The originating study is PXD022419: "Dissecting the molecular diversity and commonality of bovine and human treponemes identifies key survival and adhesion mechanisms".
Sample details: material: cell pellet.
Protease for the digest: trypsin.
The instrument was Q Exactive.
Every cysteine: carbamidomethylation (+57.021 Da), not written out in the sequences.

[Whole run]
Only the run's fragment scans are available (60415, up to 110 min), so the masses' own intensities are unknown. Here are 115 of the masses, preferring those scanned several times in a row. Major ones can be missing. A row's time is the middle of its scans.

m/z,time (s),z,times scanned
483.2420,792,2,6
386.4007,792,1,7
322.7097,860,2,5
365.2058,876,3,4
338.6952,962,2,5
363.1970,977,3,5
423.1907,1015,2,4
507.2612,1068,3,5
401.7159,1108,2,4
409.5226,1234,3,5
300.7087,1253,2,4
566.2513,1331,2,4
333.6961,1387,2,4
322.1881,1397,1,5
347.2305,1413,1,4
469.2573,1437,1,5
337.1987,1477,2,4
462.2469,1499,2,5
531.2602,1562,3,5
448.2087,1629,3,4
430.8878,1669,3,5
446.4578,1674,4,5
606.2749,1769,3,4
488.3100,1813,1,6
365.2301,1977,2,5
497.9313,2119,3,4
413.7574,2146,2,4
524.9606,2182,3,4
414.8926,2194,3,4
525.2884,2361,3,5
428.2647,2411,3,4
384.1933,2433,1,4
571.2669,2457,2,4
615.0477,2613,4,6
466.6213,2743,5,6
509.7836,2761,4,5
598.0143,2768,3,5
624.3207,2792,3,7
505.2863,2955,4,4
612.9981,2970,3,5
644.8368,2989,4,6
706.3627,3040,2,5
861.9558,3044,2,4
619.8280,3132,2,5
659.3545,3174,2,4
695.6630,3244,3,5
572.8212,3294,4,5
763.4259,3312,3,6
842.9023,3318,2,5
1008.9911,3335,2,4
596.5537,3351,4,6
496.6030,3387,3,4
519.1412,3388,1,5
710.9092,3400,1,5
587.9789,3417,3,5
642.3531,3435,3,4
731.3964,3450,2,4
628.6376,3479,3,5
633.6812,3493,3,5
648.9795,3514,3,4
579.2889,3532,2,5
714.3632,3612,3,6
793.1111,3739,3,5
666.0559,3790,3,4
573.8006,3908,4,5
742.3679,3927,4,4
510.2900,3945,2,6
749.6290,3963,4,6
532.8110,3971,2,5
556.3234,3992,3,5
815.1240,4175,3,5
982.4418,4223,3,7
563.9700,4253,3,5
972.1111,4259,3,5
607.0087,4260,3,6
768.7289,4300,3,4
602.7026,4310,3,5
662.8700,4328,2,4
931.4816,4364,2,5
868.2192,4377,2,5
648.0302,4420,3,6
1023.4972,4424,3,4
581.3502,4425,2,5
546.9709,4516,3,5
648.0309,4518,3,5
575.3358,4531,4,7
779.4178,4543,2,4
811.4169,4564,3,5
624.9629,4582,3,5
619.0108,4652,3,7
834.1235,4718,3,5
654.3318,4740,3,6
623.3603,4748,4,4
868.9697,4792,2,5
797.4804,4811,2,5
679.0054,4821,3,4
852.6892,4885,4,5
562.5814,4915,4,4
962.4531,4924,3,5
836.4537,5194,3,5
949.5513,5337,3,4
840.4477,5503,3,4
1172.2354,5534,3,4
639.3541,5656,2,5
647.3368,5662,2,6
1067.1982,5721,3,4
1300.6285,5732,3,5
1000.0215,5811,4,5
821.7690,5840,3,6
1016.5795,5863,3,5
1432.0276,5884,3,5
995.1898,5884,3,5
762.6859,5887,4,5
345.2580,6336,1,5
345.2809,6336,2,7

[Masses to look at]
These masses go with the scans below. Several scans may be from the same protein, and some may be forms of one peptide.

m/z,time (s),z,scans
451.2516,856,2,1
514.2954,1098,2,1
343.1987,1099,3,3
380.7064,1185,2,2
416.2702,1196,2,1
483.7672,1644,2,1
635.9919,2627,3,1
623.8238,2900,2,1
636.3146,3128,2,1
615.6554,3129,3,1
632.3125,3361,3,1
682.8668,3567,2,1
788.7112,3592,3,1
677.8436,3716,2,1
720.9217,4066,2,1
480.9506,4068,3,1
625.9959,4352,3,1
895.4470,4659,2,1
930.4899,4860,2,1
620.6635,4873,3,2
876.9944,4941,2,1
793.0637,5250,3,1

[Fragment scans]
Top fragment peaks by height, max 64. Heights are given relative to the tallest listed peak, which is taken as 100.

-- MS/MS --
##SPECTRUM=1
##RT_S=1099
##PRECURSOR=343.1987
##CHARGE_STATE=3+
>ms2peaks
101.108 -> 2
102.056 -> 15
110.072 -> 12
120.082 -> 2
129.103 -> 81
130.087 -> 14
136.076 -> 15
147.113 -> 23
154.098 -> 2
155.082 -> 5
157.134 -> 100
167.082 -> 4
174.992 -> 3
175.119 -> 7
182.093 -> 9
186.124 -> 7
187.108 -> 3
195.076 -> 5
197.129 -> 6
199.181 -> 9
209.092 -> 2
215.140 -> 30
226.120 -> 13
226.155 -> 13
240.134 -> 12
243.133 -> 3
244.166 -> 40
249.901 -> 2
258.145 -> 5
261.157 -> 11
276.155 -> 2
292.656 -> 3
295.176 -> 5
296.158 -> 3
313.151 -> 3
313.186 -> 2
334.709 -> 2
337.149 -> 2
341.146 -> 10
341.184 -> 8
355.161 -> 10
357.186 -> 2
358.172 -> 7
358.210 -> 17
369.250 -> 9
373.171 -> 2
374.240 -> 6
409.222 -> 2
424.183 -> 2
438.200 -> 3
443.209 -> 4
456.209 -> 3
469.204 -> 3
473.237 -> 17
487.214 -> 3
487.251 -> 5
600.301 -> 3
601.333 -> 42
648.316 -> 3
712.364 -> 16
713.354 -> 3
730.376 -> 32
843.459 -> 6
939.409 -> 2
Peak labels: 147.113 (y1 +K) | 244.166 (y2 +P) | 358.210 (y3 +N) | 473.237 (y4 +D) | 601.333 (y5 +K) | 730.376 (y6 +E) | 843.459 (y7 +L) | 129.103 (y1-H2O) | 130.087 (y1-NH3) | 226.155 (y2-H2O) | 341.184 (y3-NH3) | 456.209 (y4-NH3) | 292.656 (y5-NH3++) | 712.364 (y6-H2O) | 713.354 (y6-NH3) | 157.134 (a2) | 215.140 (int(LE-CO)) | 240.134 (int(EK-H2O)) | 243.133 (int(LE)) | 258.145 (int(EK)) | 355.161 (int(EKD-H2O)) | 358.172 (int(KDN)) | 373.171 (int(EKD)) | 487.214 (int(EKDN)) | 101.108 (K immonium) | 102.056 (E immonium)
Putative peptide: AILEKDNPK (confidence 0.99)
Source protein: ABC transporter, substrate-binding protein, thiB family (FUT82_04110, A0A0B7GV61, Treponema phagedenis)

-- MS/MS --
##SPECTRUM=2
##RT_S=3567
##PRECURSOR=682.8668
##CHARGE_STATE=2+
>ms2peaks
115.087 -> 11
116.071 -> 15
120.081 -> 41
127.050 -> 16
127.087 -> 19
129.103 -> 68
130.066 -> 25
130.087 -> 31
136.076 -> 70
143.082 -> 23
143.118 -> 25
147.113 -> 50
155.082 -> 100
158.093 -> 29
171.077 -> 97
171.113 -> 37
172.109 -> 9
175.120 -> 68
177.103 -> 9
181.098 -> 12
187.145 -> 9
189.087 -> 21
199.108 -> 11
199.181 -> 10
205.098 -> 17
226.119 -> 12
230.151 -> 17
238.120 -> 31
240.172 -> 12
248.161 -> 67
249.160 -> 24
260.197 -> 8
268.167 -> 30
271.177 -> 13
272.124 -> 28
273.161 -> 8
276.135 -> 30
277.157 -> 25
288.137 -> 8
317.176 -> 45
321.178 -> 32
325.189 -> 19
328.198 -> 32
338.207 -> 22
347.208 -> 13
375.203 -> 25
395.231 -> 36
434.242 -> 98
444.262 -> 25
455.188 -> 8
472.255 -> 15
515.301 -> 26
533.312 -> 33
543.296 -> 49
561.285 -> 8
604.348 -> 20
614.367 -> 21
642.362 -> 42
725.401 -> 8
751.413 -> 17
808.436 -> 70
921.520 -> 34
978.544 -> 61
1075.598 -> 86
Peak labels: 147.113 (y1 +K) | 248.161 (y2 +T) | 434.242 (y3 +W) | 533.312 (y4 +V) | 604.348 (y5 +A) | 751.413 (y6 +F) | 808.436 (y7 +G) | 921.520 (y8 +L) | 978.544 (y9 +G) | 1075.598 (y10 +P) | 189.087 (b2 +TS) | 129.103 (y1-H2O) | 130.087 (y1-NH3) | 230.151 (y2-H2O) | 515.301 (y4-H2O) | 171.077 (b2-H2O) | 272.124 (b3-H2O) | 127.087 (int(PG-CO)) | 143.118 (int(GL-CO)) | 155.082 (int(PG)) | 171.113 (int(GL)) | 177.103 (int(GF-CO)) | 181.098 (int(TP-H2O)) | 199.108 (int(TP)) | 205.098 (int(GF)) | 268.167 (int(PGL)) | 276.135 (int(GFA)) | 288.137 (int(WT)) | 325.189 (int(PGLG)) | 375.203 (int(GLGF)) | 472.255 (int(PGLGF)) | 543.296 (int(PGLGFA)) | 120.081 (F immonium)
Putative peptide: TSTPGLGFAVWTK (confidence 0.99)
Source protein: ABC transporter, substrate-binding protein, thiB family (FUT82_04110, A0A0B7GV61, Treponema phagedenis)

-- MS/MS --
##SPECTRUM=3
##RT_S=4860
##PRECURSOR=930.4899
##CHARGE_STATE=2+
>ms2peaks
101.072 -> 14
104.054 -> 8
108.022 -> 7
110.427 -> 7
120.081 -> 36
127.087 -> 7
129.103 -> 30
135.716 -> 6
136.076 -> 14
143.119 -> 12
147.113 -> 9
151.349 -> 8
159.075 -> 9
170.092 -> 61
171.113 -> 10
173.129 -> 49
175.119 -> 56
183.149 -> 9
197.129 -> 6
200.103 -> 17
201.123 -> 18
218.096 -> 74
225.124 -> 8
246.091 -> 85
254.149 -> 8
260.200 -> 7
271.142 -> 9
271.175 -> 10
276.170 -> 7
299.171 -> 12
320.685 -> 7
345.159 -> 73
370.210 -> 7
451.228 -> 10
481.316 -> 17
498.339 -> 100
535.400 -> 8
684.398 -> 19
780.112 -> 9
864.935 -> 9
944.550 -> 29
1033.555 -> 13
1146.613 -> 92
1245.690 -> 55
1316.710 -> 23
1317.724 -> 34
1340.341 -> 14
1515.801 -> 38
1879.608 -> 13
Peak labels: 175.119 (y1 +R) | 498.339 (y4 +PII) | 684.398 (y6 +GE) | 944.550 (y8 +FL) | 1146.613 (y10 +SD) | 1245.690 (y11 +V) | 1316.710 (y12 +A) | 1515.801 (y14 +AQ) | 246.091 (b2 +NM) | 345.159 (b3 +V) | 271.175 (y2-NH3) | 481.316 (y4-NH3) | 218.096 (a2) | 143.119 (int(VA-CO)) | 171.113 (int(VA)) | 200.103 (int(AQ)) | 271.142 (int(AQA)) | 299.171 (int(VAQ)) | 370.210 (int(VAQA)) | 101.072 (Q immonium) | 104.054 (M immonium) | 120.081 (F immonium) | 1317.724 (y12 M+1)
Putative peptide: NMVAQAVSDFLGEPIIR (confidence 0.99)
Source protein: Cyclic nucleotide-binding domain protein (FUT82_03975, A0A0B7GWG4, Treponema phagedenis)

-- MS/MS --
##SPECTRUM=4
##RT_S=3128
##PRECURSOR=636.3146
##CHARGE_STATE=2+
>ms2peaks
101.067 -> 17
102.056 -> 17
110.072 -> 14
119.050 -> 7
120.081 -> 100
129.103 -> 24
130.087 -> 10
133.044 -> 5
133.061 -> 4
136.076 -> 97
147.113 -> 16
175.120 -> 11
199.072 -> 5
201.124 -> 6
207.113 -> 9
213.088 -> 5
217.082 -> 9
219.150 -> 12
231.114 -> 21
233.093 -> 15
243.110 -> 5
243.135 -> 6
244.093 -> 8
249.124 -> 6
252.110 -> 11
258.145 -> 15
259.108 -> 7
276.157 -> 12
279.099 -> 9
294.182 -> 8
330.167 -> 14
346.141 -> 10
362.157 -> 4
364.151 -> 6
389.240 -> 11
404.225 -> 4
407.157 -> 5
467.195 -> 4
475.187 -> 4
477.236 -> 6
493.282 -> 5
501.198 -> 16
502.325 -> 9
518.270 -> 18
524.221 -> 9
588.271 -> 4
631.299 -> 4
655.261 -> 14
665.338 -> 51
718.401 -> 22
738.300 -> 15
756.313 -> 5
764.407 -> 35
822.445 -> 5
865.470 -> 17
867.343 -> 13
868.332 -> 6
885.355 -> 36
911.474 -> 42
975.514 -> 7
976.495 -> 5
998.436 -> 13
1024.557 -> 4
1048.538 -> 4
Peak labels: 147.113 (y1 +K) | 276.157 (y2 +E) | 389.240 (y3 +I) | 502.325 (y4 +L) | 718.401 (y6 +SE) | 865.470 (y7 +F) | 279.099 (b2 +YD) | 407.157 (b3 +Q) | 129.103 (y1-H2O) | 130.087 (y1-NH3) | 258.145 (y2-H2O) | 975.514 (y8-H2O) | 976.495 (y8-NH3) | 330.167 (int(SEL)) | 346.141 (int(FSE-H2O)) | 364.151 (int(FSE)) | 477.236 (int(FSEL)) | 102.056 (E immonium) | 120.081 (F immonium) | 136.076 (Y immonium)
Putative peptide: YDQFSELIEK (confidence 0.99)
Source protein: Cyclic nucleotide-binding domain protein (FUT82_03975, A0A0B7GWG4, Treponema phagedenis)
Probable co-eluting peptide: HNQSGMTEIFVFNQTR, charge 3, m/z 636.98; its peaks: 175.120 (y1) | 252.110 (b2) | 404.225 (y3) | 518.270 (y4) | 524.221 (b5) | 655.261 (b6) | 665.338 (y5) | 756.313 (b7) | 764.407 (y6) | 885.355 (b8) | 911.474 (y7) | 998.436 (b9) | 1024.557 (y8)

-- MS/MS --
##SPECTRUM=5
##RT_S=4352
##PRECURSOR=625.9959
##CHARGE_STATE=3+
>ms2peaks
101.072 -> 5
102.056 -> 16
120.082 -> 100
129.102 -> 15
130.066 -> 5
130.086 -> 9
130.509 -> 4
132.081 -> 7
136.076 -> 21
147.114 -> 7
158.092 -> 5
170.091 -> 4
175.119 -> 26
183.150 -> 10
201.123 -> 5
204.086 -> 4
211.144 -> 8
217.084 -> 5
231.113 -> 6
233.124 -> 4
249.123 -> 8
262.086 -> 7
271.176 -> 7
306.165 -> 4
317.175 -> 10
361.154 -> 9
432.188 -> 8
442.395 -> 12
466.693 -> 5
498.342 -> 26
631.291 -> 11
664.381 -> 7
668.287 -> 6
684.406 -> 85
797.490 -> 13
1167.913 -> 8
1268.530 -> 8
Relative to scan 3, the neutral mass is about 16.00 Da heavier. Recurring here: scan 3's y1, y4 and y6. Moved by the same mass: that scan's b2 to 262.086, b3 to 361.154.
Peak labels: 175.119 (y1 +R) | 498.342 (y4 +PII) | 684.406 (y6 +GE) | 797.490 (y7 +L) | 262.086 (b2 +NM(+15.99)) | 361.154 (b3 +V) | 432.188 (b4 +A) | 631.291 (b6 +QA) | 158.092 (y1-NH3) | 271.176 (y2-NH3) | 183.150 (int(PI-CO)) | 211.144 (int(PI)) | 101.072 (Q immonium) | 102.056 (E immonium) | 120.082 (F immonium)
Putative peptide: NM(+15.99)VAQAVSDFLGEPIIR (confidence 0.99)
Source protein: Cyclic nucleotide-binding domain protein (FUT82_03975, A0A0B7GWG4, Treponema phagedenis)

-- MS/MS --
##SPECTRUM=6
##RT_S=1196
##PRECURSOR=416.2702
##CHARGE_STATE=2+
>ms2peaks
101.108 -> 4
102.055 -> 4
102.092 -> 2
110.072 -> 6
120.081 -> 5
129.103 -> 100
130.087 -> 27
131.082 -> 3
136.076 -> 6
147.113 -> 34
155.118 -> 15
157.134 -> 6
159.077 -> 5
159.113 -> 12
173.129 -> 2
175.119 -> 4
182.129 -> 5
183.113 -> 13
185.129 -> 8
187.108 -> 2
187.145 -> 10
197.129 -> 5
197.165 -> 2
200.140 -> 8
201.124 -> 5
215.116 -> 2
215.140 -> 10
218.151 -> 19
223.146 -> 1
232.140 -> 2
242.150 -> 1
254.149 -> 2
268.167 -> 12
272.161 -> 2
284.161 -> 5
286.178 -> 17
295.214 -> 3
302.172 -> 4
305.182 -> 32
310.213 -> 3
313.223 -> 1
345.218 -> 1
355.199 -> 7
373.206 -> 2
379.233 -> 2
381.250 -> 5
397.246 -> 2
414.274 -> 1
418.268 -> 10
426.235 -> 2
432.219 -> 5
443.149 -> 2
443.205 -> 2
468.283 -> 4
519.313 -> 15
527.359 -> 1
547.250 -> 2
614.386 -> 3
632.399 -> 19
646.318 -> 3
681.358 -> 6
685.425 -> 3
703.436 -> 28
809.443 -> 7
Peak labels: 147.113 (y1 +K) | 218.151 (y2 +A) | 305.182 (y3 +S) | 418.268 (y4 +L) | 519.313 (y5 +T) | 632.399 (y6 +L) | 703.436 (y7 +A) | 200.140 (b2 +KA) | 313.223 (b3 +L) | 414.274 (b4 +T) | 527.359 (b5 +L) | 614.386 (b6 +S) | 685.425 (b7 +A) | 129.103 (y1-H2O) | 130.087 (y1-NH3) | 201.124 (y2-NH3) | 182.129 (b2-H2O) | 183.113 (b2-NH3) | 295.214 (b3-H2O) | 397.246 (b4-NH3) | 101.108 (a1) | 131.082 (int(SA-CO)) | 157.134 (int(AL-CO)) | 159.077 (int(SA)) | 185.129 (int(AL)) | 187.145 (int(LT-CO)) | 197.129 (int(LT-H2O)) | 215.140 (int(LT)) | 254.149 (int(LSA-H2O)) | 268.167 (int(ALT-H2O)) | 272.161 (int(LSA)) | 284.161 (int(TLS-H2O)) | 286.178 (int(ALT)) | 302.172 (int(TLS)) | 373.206 (int(TLSA))
Putative peptide: KALTLSAK (confidence 0.99)
Source protein: ABC transporter, substrate-binding protein, thiB family (FUT82_04110, A0A0B7GV61, Treponema phagedenis)

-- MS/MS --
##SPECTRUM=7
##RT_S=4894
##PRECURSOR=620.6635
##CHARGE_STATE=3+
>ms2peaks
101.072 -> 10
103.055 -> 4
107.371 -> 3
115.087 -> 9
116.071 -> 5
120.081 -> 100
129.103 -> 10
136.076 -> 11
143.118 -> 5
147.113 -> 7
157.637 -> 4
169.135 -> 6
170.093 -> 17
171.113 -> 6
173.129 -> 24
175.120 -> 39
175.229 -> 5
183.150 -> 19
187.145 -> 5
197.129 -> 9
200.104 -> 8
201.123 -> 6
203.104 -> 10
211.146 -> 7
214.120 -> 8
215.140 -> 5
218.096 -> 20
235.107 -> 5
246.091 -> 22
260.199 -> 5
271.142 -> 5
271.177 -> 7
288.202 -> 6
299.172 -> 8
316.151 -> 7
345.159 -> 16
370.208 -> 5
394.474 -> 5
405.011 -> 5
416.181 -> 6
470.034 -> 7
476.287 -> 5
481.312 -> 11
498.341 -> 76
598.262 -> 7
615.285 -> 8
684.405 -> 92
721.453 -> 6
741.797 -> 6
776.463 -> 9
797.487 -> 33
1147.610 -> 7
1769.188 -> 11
The same neutral mass as scan 3, in a different charge state. Shared peaks include scan 3's b2, b3, y1, y4 and y6.
Peak labels: 175.120 (y1 +R) | 288.202 (y2 +I) | 498.341 (y4 +PI) | 684.405 (y6 +GE) | 797.487 (y7 +L) | 246.091 (b2 +NM) | 345.159 (b3 +V) | 615.285 (b6 +AQA) | 271.177 (y2-NH3) | 481.312 (y4-NH3) | 598.262 (b6-NH3) | 218.096 (a2) | 143.118 (int(VA-CO)) | 171.113 (int(VA)) | 183.150 (int(PI-CO)) | 200.104 (int(AQ)) | 211.146 (int(PI)) | 271.142 (int(AQA)) | 299.172 (int(VAQ)) | 370.208 (int(VAQA)) | 101.072 (Q immonium) | 120.081 (F immonium)
Putative peptide: NMVAQAVSDFLGEPIIR (confidence 0.99)
Source protein: Cyclic nucleotide-binding domain protein (FUT82_03975, A0A0B7GWG4, Treponema phagedenis)

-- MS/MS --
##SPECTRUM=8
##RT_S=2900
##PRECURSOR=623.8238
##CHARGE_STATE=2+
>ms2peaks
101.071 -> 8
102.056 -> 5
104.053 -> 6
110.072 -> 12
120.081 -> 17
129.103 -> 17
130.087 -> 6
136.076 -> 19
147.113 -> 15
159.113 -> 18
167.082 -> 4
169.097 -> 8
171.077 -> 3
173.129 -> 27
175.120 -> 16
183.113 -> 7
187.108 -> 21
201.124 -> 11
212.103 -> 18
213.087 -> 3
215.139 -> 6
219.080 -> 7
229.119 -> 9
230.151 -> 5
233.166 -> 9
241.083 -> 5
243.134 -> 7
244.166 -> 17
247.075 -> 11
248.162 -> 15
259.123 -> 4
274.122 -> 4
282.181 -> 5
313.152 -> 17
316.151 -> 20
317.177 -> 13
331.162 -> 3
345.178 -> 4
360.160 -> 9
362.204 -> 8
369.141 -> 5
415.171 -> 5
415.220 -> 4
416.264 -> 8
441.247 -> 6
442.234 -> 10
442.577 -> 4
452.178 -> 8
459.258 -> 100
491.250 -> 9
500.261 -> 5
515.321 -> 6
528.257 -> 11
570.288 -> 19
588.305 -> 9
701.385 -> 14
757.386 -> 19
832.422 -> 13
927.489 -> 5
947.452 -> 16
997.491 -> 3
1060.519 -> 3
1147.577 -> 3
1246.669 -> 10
Peak labels: 147.113 (y1 +K) | 248.162 (y2 +T) | 362.204 (y3 +N) | 459.258 (y4 +P) | 588.305 (y5 +E) | 701.385 (y6 +L) | 832.422 (y7 +M) | 947.452 (y8 +D) | 1147.577 (y10 +SI) | 187.108 (b2 +VS) | 415.220 (b4 +ID) | 129.103 (y1-H2O) | 130.087 (y1-NH3) | 230.151 (y2-H2O) | 345.178 (y3-NH3) | 441.247 (y4-H2O) | 442.234 (y4-NH3) | 570.288 (y5-H2O) | 169.097 (b2-H2O) | 282.181 (b3-H2O) | 159.113 (a2) | 173.129 (int(SI-CO)) | 183.113 (int(SI-H2O)) | 201.124 (int(SI)) | 212.103 (int(PN)) | 215.139 (int(LE-CO)) | 219.080 (int(DM-CO)) | 229.119 (int(ID)) | 243.134 (int(LE)) | 247.075 (int(DM)) | 313.152 (int(PNT)) | 316.151 (int(SID)) | 360.160 (int(IDM)) | 102.056 (E immonium) | 104.053 (M immonium)
Putative peptide: VSIDMLEPNTK (confidence 0.99)
Source protein: Cyclic nucleotide-binding domain protein (FUT82_03975, A0A0B7GWG4, Treponema phagedenis)
Probable co-eluting peptide: YGGHLPNSIGIPEDQLR, charge 3, m/z 622.66; its peaks: 175.120 (y1) | 415.171 (b4) | 416.264 (y3) | 528.257 (b5) | 757.386 (y6) | 927.489 (y8)

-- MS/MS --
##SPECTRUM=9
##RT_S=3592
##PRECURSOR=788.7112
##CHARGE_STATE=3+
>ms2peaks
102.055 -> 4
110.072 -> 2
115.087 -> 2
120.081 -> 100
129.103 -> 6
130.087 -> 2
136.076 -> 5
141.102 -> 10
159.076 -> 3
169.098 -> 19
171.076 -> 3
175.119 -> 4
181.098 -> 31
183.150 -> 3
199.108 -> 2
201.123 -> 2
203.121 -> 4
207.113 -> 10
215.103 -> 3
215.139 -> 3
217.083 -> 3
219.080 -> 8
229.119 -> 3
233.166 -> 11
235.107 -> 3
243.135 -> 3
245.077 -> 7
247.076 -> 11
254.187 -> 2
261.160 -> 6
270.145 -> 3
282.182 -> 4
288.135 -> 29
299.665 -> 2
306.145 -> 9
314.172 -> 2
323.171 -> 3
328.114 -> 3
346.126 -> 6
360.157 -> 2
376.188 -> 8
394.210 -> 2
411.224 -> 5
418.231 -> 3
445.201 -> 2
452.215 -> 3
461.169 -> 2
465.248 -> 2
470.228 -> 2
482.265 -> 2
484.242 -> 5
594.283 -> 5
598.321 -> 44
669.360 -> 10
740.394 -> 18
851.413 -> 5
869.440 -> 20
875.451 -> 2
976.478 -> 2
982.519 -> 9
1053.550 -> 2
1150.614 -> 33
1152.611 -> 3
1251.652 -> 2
Peak labels: none made
Putative peptide: no peptide assigned

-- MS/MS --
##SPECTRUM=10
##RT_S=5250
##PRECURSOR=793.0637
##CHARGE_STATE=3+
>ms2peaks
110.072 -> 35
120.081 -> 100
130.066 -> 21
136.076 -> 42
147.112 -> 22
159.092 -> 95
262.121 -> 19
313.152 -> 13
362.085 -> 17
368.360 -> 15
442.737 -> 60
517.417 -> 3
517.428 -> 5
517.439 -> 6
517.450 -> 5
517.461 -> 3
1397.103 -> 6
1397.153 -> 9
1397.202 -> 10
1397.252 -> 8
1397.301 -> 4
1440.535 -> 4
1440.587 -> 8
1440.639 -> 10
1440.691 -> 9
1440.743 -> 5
Peak labels: none made
Putative peptide: not identified

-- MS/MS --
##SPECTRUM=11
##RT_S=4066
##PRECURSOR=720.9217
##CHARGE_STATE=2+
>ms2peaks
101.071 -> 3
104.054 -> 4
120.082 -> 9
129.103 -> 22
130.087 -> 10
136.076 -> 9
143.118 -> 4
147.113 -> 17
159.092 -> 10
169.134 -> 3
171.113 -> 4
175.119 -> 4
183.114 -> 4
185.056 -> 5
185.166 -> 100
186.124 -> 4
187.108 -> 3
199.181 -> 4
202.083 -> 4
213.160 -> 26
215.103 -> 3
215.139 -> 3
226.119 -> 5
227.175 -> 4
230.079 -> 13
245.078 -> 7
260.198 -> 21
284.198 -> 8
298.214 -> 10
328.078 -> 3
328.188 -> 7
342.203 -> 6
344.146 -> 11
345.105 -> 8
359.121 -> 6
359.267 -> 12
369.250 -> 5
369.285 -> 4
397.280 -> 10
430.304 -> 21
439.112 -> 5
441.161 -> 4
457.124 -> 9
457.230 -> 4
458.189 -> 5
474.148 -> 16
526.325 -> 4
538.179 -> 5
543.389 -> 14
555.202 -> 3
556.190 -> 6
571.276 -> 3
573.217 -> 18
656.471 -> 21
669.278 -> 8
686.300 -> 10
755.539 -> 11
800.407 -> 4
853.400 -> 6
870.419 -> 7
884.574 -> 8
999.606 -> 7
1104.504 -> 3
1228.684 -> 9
Peak labels: 147.113 (y1 +K) | 260.198 (y2 +L) | 359.267 (y3 +V) | 430.304 (y4 +A) | 543.389 (y5 +L) | 656.471 (y6 +L) | 755.539 (y7 +V) | 884.574 (y8 +E) | 999.606 (y9 +D) | 1228.684 (y11 +DN) | 213.160 (b2 +IV) | 328.188 (b3 +D) | 686.300 (b6 +NDE) | 129.103 (y1-H2O) | 130.087 (y1-NH3) | 669.278 (b6-NH3) | 185.166 (a2) | 143.118 (int(AV-CO)) | 171.113 (int(AV)) | 187.108 (int(VD-CO)) | 199.181 (int(LL-CO)) | 202.083 (int(DN-CO)) | 215.103 (int(VD)) | 227.175 (int(LL)) | 230.079 (int(DN)) | 245.078 (int(DE)) | 284.198 (int(LAV)) | 298.214 (int(LLA)) | 342.203 (int(EVL)) | 344.146 (int(DEV)) | 345.105 (int(DND)) | 359.121 (int(NDE)) | 397.280 (int(VLLA)) | 457.230 (int(DEVL)) | 458.189 (int(NDEV)) | 474.148 (int(DNDE))
Putative peptide: IVDNDEVLLAVLK (confidence 0.99)
Source protein: Cyclic nucleotide-binding domain protein (FUT82_03975, A0A0B7GWG4, Treponema phagedenis)

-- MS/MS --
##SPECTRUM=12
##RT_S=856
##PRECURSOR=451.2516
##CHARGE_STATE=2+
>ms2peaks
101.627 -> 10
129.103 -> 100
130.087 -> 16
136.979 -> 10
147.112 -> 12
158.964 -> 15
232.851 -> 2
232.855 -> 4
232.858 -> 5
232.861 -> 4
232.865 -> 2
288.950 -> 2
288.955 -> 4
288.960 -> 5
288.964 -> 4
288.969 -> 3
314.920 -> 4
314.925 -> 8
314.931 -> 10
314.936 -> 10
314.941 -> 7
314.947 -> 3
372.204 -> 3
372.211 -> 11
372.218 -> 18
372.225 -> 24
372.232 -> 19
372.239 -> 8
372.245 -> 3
Peak labels: none made
Putative peptide: no peptide assigned

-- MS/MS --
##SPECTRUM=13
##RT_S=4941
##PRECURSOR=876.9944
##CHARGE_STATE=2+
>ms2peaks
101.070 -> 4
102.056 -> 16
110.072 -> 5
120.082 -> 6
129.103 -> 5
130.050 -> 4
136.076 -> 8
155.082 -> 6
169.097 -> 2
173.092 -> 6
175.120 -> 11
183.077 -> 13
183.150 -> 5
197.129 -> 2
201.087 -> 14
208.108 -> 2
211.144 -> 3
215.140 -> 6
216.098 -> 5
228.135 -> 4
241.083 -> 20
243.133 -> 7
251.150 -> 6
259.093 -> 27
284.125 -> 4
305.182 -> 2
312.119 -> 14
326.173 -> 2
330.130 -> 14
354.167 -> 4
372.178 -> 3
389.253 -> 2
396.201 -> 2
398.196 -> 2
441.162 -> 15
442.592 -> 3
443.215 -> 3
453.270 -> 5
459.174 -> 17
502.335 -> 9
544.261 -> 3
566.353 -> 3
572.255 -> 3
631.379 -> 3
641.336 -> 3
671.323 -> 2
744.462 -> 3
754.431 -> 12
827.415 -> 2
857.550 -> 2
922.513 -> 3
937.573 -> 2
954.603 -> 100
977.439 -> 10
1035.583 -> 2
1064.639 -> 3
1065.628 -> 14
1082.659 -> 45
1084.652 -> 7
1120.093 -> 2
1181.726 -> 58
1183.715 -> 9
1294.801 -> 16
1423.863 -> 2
Peak labels: 175.120 (y1 +R) | 389.253 (y3 +LT) | 502.335 (y4 +I) | 631.379 (y5 +E) | 744.462 (y6 +I) | 857.550 (y7 +I) | 954.603 (y8 +P) | 1082.659 (y9 +Q) | 1181.726 (y10 +V) | 1294.801 (y11 +I) | 1423.863 (y12 +E) | 201.087 (b2 +EA) | 330.130 (b3 +E) | 459.174 (b4 +E) | 572.255 (b5 +I) | 671.323 (b6 +V) | 937.573 (y8-NH3) | 1064.639 (y9-H2O) | 1065.628 (y9-NH3) | 183.077 (b2-H2O) | 312.119 (b3-H2O) | 441.162 (b4-H2O) | 102.056 (a1) | 173.092 (a2) | 544.261 (a5) | 183.150 (int(PI-CO)) | 197.129 (int(LT-H2O)) | 211.144 (int(PI)) | 215.140 (int(LT)) | 228.135 (int(VQ)) | 241.083 (int(EE-H2O)) | 243.133 (int(EI)) | 259.093 (int(EE)) | 354.167 (int(EEI-H2O)) | 372.178 (int(EEI)) | 443.215 (int(AEEI)) | 453.270 (int(PIIE)) | 566.353 (int(PIIEI)) | 101.070 (Q immonium)
Putative peptide: EAEEIVQPIIEILTR (confidence 0.99)
Source protein: ABC transporter, substrate-binding protein, thiB family (FUT82_04110, A0A0B7GV61, Treponema phagedenis)
Probable co-eluting peptide: HLYINLPAIISQYQPWMEEASK, charge 3, m/z 877.78; its peaks: 251.150 (b2) | 305.182 (y3) | 754.431 (b6) | 922.513 (b8) | 977.439 (y8)

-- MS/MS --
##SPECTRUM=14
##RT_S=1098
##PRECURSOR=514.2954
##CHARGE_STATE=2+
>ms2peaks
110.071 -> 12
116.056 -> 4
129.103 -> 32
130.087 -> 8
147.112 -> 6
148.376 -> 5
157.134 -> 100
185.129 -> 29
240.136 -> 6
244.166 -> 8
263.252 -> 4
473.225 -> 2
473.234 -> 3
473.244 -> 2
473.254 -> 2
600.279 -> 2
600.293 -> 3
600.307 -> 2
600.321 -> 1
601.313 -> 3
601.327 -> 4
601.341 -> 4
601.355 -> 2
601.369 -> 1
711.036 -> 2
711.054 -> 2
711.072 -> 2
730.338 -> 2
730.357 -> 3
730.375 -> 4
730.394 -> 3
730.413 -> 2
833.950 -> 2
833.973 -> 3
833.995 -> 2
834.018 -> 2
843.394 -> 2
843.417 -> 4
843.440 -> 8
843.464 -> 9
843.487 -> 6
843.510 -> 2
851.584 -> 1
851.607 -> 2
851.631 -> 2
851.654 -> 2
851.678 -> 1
The same neutral mass as scan 1, at another charge and at about the same time. Recurring here: that scan's y1, y2, y4, y5, y6 and y7.
Peak labels: 147.112 (y1 +K) | 244.166 (y2 +P) | 473.234 (y4 +DN) | 601.327 (y5 +K) | 730.375 (y6 +E) | 843.464 (y7 +L) | 185.129 (b2 +AI) | 129.103 (y1-H2O) | 130.087 (y1-NH3) | 157.134 (a2)
Putative peptide: AILEKDNPK (confidence 0.99)
Source protein: ABC transporter, substrate-binding protein, thiB family (FUT82_04110, A0A0B7GV61, Treponema phagedenis)

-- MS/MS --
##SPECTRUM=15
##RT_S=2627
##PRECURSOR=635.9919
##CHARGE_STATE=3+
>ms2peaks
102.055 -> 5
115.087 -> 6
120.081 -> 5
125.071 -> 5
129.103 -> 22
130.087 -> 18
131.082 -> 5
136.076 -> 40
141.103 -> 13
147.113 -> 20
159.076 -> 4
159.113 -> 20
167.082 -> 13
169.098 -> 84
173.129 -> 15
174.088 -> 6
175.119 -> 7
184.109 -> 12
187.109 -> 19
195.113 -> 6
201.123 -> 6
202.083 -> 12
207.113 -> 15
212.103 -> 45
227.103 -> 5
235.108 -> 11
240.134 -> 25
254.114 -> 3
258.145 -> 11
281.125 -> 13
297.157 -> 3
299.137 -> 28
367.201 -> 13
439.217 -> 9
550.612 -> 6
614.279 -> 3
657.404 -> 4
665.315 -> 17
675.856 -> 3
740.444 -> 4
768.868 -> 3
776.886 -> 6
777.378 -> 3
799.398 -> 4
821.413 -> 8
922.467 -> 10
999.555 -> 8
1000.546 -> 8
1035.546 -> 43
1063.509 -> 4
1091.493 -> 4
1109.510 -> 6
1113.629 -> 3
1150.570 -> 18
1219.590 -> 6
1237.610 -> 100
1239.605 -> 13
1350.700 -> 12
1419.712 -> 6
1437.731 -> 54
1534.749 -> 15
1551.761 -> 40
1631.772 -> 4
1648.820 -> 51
Peak labels: 147.113 (y1 +K) | 439.217 (y3 +YE) | 665.315 (y5 +PE) | 821.413 (y6 +R) | 922.467 (y7 +T) | 1035.546 (y8 +L) | 1150.570 (y9 +D) | 1237.610 (y10 +S) | 1350.700 (y11 +L) | 675.856 (y11++) | 1437.731 (y12 +S) | 1551.761 (y13 +N) | 1648.820 (y14 +P) | 187.109 (b2 +VS) | 258.145 (b3 +A) | 129.103 (y1-H2O) | 130.087 (y1-NH3) | 1219.590 (y10-H2O) | 1419.712 (y12-H2O) | 1534.749 (y13-NH3) | 1631.772 (y14-NH3) | 169.098 (b2-H2O) | 240.134 (b3-H2O) | 159.113 (a2) | 131.082 (int(SA-CO)) | 159.076 (int(SA)) | 173.129 (int(SL-CO)) | 174.088 (int(NS-CO)) | 184.109 (int(PN-CO)) | 201.123 (int(SL)) | 202.083 (int(NS)) | 212.103 (int(PN)) | 227.103 (int(PE)) | 281.125 (int(PNS-H2O)) | 299.137 (int(PNS)) | 614.279 (int(PNSLSD)) | 102.055 (E immonium) | 136.076 (Y immonium)
Putative peptide: VSAPNSLSDLTRPEYEK (confidence 0.99)
Source protein: ABC transporter, substrate-binding protein, thiB family (FUT82_04110, A0A0B7GV61, Treponema phagedenis)

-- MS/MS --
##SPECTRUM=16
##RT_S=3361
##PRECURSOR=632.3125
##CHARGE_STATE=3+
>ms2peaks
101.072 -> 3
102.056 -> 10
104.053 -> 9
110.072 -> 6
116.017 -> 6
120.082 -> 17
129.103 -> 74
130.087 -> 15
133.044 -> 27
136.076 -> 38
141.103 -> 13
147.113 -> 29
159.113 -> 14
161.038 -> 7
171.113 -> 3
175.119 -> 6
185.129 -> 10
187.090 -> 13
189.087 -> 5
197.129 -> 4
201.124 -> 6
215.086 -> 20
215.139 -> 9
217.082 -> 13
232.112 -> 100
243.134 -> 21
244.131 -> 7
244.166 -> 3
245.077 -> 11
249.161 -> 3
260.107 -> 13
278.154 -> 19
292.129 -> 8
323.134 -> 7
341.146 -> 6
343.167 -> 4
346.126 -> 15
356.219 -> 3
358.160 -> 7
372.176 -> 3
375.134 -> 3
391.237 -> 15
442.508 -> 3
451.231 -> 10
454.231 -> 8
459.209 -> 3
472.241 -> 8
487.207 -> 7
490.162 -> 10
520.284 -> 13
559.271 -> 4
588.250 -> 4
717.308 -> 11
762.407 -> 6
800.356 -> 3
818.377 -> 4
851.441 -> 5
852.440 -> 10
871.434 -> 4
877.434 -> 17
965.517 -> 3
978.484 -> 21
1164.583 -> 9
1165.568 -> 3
Peak labels: 147.113 (y1 +K) | 278.154 (y2 +M) | 391.237 (y3 +L) | 520.284 (y4 +E) | 762.407 (y6 +EL) | 877.434 (y7 +D) | 978.484 (y8 +T) | 1164.583 (y10 +SV) | 260.107 (b2 +CV) | 375.134 (b3 +D) | 490.162 (b4 +D) | 818.377 (b7 +KIS) | 129.103 (y1-H2O) | 130.087 (y1-NH3) | 800.356 (b7-H2O) | 133.044 (a1) | 232.112 (a2) | 189.087 (int(TD-CO)) | 201.124 (int(IS)) | 215.139 (int(EL-CO)) | 217.082 (int(TD)) | 243.134 (int(EL)) | 244.131 (int(DK)) | 245.077 (int(DE)) | 346.126 (int(TDE)) | 356.219 (int(LEL)) | 358.160 (int(DEL)) | 372.176 (int(ELE)) | 459.209 (int(TDEL)) | 472.241 (int(DDKI)) | 487.207 (int(DELE)) | 102.056 (E immonium) | 104.053 (M immonium)
Putative peptide: CVDDKISVTDELELMK (confidence 0.99)
Source protein: Cyclic nucleotide-binding domain protein (FUT82_03975, A0A0B7GWG4, Treponema phagedenis)

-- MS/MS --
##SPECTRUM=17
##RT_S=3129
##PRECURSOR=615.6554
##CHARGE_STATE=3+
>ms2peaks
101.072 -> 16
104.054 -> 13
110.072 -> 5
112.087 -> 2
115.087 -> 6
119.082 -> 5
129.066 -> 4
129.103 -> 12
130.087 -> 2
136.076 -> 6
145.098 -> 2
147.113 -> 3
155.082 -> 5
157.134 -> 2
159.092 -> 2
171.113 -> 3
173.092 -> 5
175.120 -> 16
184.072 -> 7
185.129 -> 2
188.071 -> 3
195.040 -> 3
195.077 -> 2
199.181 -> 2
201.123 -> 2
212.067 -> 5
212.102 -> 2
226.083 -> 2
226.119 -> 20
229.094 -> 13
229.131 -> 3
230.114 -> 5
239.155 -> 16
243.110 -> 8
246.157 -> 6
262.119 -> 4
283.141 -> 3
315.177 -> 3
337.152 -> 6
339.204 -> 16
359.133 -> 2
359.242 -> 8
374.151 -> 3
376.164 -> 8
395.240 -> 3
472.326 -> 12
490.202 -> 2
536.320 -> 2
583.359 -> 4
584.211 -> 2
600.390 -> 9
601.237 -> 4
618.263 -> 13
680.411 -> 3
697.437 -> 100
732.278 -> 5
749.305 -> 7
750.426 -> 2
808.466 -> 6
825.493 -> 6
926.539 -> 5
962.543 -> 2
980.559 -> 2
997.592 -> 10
Peak labels: 175.120 (y1 +R) | 246.157 (y2 +A) | 359.242 (y3 +I) | 472.326 (y4 +L) | 600.390 (y5 +Q) | 697.437 (y6 +P) | 825.493 (y7 +Q) | 926.539 (y8 +T) | 997.592 (y9 +A) | 229.094 (b2 +NN) | 376.164 (b3 +F) | 490.202 (b4 +N) | 618.263 (b5 +Q) | 749.305 (b6 +M) | 229.131 (y2-NH3) | 583.359 (y5-NH3) | 680.411 (y6-NH3) | 808.466 (y7-NH3) | 980.559 (y9-NH3) | 212.067 (b2-NH3) | 359.133 (b3-NH3) | 601.237 (b5-NH3) | 732.278 (b6-NH3) | 145.098 (int(AT-CO)) | 155.082 (int(AT-H2O)) | 157.134 (int(IA-CO)) | 171.113 (int(VA)) | 173.092 (int(AT)) | 185.129 (int(IA)) | 212.102 (int(TQ-H2O)) | 226.119 (int(QP)) | 230.114 (int(TQ)) | 243.110 (int(NQ)) | 262.119 (int(NF)) | 339.204 (int(PQL)) | 374.151 (int(NQM)) | 101.072 (Q immonium) | 104.054 (M immonium) | 112.087 (R-NH3 immonium)
Putative peptide: NNFNQMVATQPQLIAR (confidence 0.99)
Source protein: Cyclic nucleotide-binding domain protein (FUT82_03975, A0A0B7GWG4, Treponema phagedenis)

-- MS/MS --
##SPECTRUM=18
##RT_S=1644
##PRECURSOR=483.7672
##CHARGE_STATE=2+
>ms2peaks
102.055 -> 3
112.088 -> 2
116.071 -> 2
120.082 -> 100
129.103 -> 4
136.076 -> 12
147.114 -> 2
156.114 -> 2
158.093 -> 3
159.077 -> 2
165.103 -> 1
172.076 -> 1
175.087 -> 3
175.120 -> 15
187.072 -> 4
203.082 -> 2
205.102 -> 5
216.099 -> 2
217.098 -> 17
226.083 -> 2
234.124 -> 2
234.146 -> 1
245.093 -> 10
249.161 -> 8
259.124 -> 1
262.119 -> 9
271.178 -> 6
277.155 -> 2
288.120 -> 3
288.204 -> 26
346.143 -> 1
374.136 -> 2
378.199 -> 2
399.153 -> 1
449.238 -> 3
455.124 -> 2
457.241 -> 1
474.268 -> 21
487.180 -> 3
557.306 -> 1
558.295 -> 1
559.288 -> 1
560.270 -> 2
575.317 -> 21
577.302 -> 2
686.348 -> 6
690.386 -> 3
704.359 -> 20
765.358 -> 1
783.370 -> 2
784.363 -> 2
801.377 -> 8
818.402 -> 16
Peak labels: 147.114 (y1 +K) | 234.146 (y2 +S) | 378.199 (y4 +GS) | 449.238 (y5 +A) | 577.302 (y6 +Q) | 690.386 (y7 +I) | 277.155 (b2 +LY) | 129.103 (y1-H2O) | 559.288 (y6-H2O) | 560.270 (y6-NH3) | 249.161 (a2) | 136.076 (Y immonium)
Putative peptide: LYIQAGSSK (confidence 0.90)
Source protein: Uncharacterized protein (FUT82_15490, A0A0B7GZY5, Treponema phagedenis)
Probable co-eluting peptide: FNETGEIR, charge 2, m/z 483.24; its peaks: 175.120 (y1) | 262.119 (b2) | 288.204 (y2) | 474.268 (y4) | 575.317 (y5) | 704.359 (y6) | 818.402 (y7)

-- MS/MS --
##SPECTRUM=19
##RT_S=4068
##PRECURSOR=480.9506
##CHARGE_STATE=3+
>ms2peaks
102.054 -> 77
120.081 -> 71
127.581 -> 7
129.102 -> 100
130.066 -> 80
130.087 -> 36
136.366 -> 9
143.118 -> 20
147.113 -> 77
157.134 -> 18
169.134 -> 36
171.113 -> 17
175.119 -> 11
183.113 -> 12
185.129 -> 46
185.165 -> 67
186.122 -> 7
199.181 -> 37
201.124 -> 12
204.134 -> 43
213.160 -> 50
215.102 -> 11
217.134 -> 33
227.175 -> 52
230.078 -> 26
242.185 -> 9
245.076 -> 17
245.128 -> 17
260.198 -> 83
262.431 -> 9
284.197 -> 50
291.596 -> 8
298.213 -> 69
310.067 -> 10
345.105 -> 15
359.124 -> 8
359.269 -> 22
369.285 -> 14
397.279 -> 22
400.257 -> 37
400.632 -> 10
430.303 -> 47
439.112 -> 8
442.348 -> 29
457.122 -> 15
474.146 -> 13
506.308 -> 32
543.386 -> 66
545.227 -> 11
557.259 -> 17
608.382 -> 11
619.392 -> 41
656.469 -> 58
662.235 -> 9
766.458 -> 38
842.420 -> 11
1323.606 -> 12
The same neutral mass as scan 11, in a different charge state and at about the same time. Shared peaks include scan 11's b2, y1, y2, y3, y4, y5 and y6.
Peak labels: 147.113 (y1 +K) | 260.198 (y2 +L) | 359.269 (y3 +V) | 430.303 (y4 +A) | 543.386 (y5 +L) | 656.469 (y6 +L) | 213.160 (b2 +IV) | 557.259 (b5 +DND) | 129.102 (y1-H2O) | 130.087 (y1-NH3) | 242.185 (y2-H2O) | 185.165 (a2) | 284.197 (int(LAV)) | 298.213 (int(LLA)) | 345.105 (int(DND)) | 359.124 (int(NDE)) | 397.279 (int(VLLA)) | 474.146 (int(DNDE)) | 102.054 (E immonium)
Putative peptide: IVDNDEVLLAVLK (confidence 0.99)
Source protein: Cyclic nucleotide-binding domain protein (FUT82_03975, A0A0B7GWG4, Treponema phagedenis)

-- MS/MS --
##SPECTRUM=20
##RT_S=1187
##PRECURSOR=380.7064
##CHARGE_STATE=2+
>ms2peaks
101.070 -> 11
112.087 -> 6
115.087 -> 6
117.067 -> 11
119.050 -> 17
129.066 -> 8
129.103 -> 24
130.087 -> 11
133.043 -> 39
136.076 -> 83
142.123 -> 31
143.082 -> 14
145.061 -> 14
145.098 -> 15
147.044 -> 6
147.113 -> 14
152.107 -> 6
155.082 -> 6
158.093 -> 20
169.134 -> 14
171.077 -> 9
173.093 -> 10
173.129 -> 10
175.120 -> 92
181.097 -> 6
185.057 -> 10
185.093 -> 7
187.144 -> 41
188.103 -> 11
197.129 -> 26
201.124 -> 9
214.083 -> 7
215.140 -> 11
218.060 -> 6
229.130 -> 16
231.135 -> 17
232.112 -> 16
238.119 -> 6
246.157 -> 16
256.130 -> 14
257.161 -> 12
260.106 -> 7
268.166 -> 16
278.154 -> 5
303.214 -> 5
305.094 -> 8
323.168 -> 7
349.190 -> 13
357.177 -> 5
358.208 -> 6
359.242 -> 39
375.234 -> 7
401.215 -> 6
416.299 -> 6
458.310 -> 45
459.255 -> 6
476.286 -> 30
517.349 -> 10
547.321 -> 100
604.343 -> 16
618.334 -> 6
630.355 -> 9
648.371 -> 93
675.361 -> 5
Peak labels: 147.113 (y1 +K) | 278.154 (y2 +M) | 349.190 (y3 +A) | 129.103 (y1-H2O) | 130.087 (y1-NH3) | 188.103 (a2)
Putative peptide: NTPVAMK (confidence 0.85)
Source protein: Cyclic nucleotide-binding domain protein (FUT82_03975, A0A0B7GWG4, Treponema phagedenis)
Probable co-eluting peptide: SGCVIAR, charge 2, m/z 381.70; its peaks: 145.061 (b2) | 175.120 (y1) | 246.157 (y2) | 305.094 (b3) | 359.242 (y3) | 458.310 (y4) | 675.361 (y6)

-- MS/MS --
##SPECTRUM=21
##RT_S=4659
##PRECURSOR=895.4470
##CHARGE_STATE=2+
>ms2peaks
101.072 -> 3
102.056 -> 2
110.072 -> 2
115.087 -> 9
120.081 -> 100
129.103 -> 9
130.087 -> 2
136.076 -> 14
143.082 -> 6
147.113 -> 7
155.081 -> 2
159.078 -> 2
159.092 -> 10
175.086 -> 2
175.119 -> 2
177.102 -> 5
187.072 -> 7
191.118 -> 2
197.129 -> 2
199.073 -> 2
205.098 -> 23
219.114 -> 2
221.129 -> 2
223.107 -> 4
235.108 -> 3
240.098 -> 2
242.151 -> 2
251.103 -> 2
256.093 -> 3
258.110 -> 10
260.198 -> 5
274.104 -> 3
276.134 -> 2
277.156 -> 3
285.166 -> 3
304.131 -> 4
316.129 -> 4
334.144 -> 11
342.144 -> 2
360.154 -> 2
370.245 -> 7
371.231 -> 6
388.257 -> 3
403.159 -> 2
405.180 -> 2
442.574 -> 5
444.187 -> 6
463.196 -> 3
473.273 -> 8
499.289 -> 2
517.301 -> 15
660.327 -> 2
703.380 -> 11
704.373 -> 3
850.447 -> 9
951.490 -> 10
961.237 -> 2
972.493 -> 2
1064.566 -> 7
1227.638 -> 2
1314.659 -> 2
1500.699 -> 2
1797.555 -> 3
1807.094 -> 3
Peak labels: 147.113 (y1 +K) | 260.198 (y2 +L) | 388.257 (y3 +Q) | 517.301 (y4 +E) | 703.380 (y5 +W) | 850.447 (y6 +F) | 951.490 (y7 +T) | 1064.566 (y8 +L) | 1227.638 (y9 +Y) | 1314.659 (y10 +S) | 143.082 (b2 +AA) | 129.103 (y1-H2O) | 130.087 (y1-NH3) | 370.245 (y3-H2O) | 371.231 (y3-NH3) | 499.289 (y4-H2O) | 115.087 (a2) | 159.078 (int(GE-CO)) | 177.102 (int(FG-CO)) | 187.072 (int(GE)) | 191.118 (int(AF-CO)) | 205.098 (int(FG)) | 219.114 (int(AF)) | 223.107 (int(SY-CO)) | 240.098 (int(EQ-H2O)) | 242.151 (int(QL)) | 251.103 (int(SY)) | 256.093 (int(GES-H2O)) | 258.110 (int(EQ)) | 274.104 (int(GES)) | 276.134 (int(AFG)) | 277.156 (int(YL)) | 316.129 (int(WE)) | 405.180 (int(AFGE)) | 444.187 (int(WEQ)) | 463.196 (int(FWE)) | 101.072 (Q immonium) | 102.056 (E immonium) | 120.081 (F immonium) | 136.076 (Y immonium) | 159.092 (W immonium)
Putative peptide: AAFGESYLTFWEQLK (confidence 0.99)
Source protein: ABC transporter, substrate-binding protein, thiB family (FUT82_04110, A0A0B7GV61, Treponema phagedenis)

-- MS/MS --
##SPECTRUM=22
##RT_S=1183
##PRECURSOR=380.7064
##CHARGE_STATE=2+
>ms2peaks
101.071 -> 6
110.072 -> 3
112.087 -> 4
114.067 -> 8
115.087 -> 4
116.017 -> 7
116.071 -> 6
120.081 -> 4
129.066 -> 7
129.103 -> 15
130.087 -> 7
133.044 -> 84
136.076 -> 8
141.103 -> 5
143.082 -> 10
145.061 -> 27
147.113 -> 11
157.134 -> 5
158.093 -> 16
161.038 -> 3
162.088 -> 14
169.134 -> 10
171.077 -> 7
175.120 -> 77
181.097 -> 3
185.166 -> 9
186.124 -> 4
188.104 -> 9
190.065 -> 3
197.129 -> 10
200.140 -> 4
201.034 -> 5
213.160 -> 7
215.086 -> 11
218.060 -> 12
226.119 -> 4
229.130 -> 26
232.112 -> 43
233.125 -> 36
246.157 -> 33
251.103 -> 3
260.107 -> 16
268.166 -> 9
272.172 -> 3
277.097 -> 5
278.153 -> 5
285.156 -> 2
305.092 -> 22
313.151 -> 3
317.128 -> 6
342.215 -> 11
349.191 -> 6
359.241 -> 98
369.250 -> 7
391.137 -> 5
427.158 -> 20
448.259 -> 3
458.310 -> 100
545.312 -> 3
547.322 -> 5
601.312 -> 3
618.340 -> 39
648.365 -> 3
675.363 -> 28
The same precursor as scan 20 and at about the same time. Recurring here: that scan's y1, y2 and y3.
Peak labels: 147.113 (y1 +K) | 278.153 (y2 +M) | 349.191 (y3 +A) | 448.259 (y4 +V) | 545.312 (y5 +P) | 313.151 (b3 +NTP) | 129.103 (y1-H2O) | 130.087 (y1-NH3) | 188.104 (a2) | 285.156 (a3)
Putative peptide: NTPVAMK (confidence 0.90)
Source protein: Cyclic nucleotide-binding domain protein (FUT82_03975, A0A0B7GWG4, Treponema phagedenis)
Probable co-eluting peptide: SGCVIAR, charge 2, m/z 381.70; its peaks: 145.061 (b2) | 175.120 (y1) | 246.157 (y2) | 305.092 (b3) | 359.241 (y3) | 458.310 (y4) | 618.340 (y5) | 675.363 (y6)

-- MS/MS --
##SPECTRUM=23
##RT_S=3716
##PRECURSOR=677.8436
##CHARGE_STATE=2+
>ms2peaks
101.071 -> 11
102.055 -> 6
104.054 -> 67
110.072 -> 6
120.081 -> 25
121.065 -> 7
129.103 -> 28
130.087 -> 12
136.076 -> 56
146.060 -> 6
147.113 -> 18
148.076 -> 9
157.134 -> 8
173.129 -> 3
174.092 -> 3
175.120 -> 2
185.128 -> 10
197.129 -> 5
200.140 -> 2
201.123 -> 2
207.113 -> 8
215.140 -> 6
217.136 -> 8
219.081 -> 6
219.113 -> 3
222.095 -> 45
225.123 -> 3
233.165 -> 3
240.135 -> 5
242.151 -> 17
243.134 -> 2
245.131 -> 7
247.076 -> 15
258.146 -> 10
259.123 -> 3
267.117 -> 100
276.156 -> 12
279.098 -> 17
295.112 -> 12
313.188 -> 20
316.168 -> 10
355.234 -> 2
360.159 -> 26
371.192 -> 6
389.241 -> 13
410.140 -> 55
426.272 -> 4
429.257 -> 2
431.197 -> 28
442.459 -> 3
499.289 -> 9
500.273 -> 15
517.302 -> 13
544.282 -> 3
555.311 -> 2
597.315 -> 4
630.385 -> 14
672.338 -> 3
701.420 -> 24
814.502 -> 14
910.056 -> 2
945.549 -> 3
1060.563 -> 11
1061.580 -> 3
Peak labels: 147.113 (y1 +K) | 276.156 (y2 +E) | 389.241 (y3 +L) | 517.302 (y4 +Q) | 630.385 (y5 +I) | 701.420 (y6 +A) | 814.502 (y7 +L) | 945.549 (y8 +M) | 295.112 (b2 +MY) | 410.140 (b3 +D) | 129.103 (y1-H2O) | 130.087 (y1-NH3) | 258.146 (y2-H2O) | 499.289 (y4-H2O) | 500.273 (y4-NH3) | 267.117 (a2) | 157.134 (int(LA-CO)) | 185.128 (int(LA)) | 215.140 (int(LE-CO)) | 217.136 (int(ML-CO)) | 219.081 (int(DM-CO)) | 225.123 (int(LE-H2O)) | 242.151 (int(IQ)) | 243.134 (int(LE)) | 245.131 (int(ML)) | 247.076 (int(DM)) | 279.098 (int(YD)) | 313.188 (int(AIQ)) | 316.168 (int(MLA)) | 355.234 (int(IQL)) | 360.159 (int(DML)) | 371.192 (int(QLE)) | 426.272 (int(LAIQ)) | 429.257 (int(MLAI)) | 431.197 (int(DMLA)) | 101.071 (Q immonium) | 102.055 (E immonium) | 104.054 (M immonium) | 136.076 (Y immonium)
Putative peptide: MYDMLAIQLEK (confidence 0.99)
Source protein: Cyclic nucleotide-binding domain protein (FUT82_03975, A0A0B7GWG4, Treponema phagedenis)

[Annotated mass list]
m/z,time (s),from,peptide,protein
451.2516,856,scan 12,unknown,-
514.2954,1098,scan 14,AILEKDNPK,"ABC transporter, substrate-binding protein, thiB family (A0A0B7GV61)"
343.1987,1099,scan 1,AILEKDNPK,"ABC transporter, substrate-binding protein, thiB family (A0A0B7GV61)"
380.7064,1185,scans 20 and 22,NTPVAMK,Cyclic nucleotide-binding domain protein (A0A0B7GWG4)
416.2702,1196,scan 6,KALTLSAK,"ABC transporter, substrate-binding protein, thiB family (A0A0B7GV61)"
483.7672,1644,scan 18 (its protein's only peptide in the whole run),LYIQAGSSK,Uncharacterized protein (A0A0B7GZY5) (rests on one peptide)
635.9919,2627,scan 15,VSAPNSLSDLTRPEYEK,"ABC transporter, substrate-binding protein, thiB family (A0A0B7GV61)"
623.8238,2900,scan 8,VSIDMLEPNTK,Cyclic nucleotide-binding domain protein (A0A0B7GWG4)
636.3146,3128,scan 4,YDQFSELIEK,Cyclic nucleotide-binding domain protein (A0A0B7GWG4)
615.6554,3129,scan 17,NNFNQMVATQPQLIAR,Cyclic nucleotide-binding domain protein (A0A0B7GWG4)
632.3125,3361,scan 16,CVDDKISVTDELELMK,Cyclic nucleotide-binding domain protein (A0A0B7GWG4)
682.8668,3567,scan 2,TSTPGLGFAVWTK,"ABC transporter, substrate-binding protein, thiB family (A0A0B7GV61)"
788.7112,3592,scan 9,unknown,-
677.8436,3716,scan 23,MYDMLAIQLEK,Cyclic nucleotide-binding domain protein (A0A0B7GWG4)
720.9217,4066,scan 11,IVDNDEVLLAVLK,Cyclic nucleotide-binding domain protein (A0A0B7GWG4)
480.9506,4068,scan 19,IVDNDEVLLAVLK,Cyclic nucleotide-binding domain protein (A0A0B7GWG4)
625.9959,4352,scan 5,NM(+15.99)VAQAVSDFLGEPIIR,Cyclic nucleotide-binding domain protein (A0A0B7GWG4)
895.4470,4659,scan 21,AAFGESYLTFWEQLK,"ABC transporter, substrate-binding protein, thiB family (A0A0B7GV61)"
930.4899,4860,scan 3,NMVAQAVSDFLGEPIIR,Cyclic nucleotide-binding domain protein (A0A0B7GWG4)
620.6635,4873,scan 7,NMVAQAVSDFLGEPIIR,Cyclic nucleotide-binding domain protein (A0A0B7GWG4)
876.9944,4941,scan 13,EAEEIVQPIIEILTR,"ABC transporter, substrate-binding protein, thiB family (A0A0B7GV61)"
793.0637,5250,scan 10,unknown,-

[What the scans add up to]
- Scans 1, 2, 6, 13, 14, 15 and 21: 6 peptides of ABC transporter, substrate-binding protein, thiB family (FUT82_04110, A0A0B7GV61, Treponema phagedenis). These scans cover residues 79-87, 150-166, 175-202 and 317-339 of its 339 residues.
- Scans 3, 4, 5, 7, 8, 11, 16, 17, 19, 20, 22 and 23: 8 peptides of Cyclic nucleotide-binding domain protein (FUT82_03975, A0A0B7GWG4, Treponema phagedenis). These scans cover residues 85-101, 183-193, 228-240, 275-290, 318-328 and 357-389 of its 415 residues.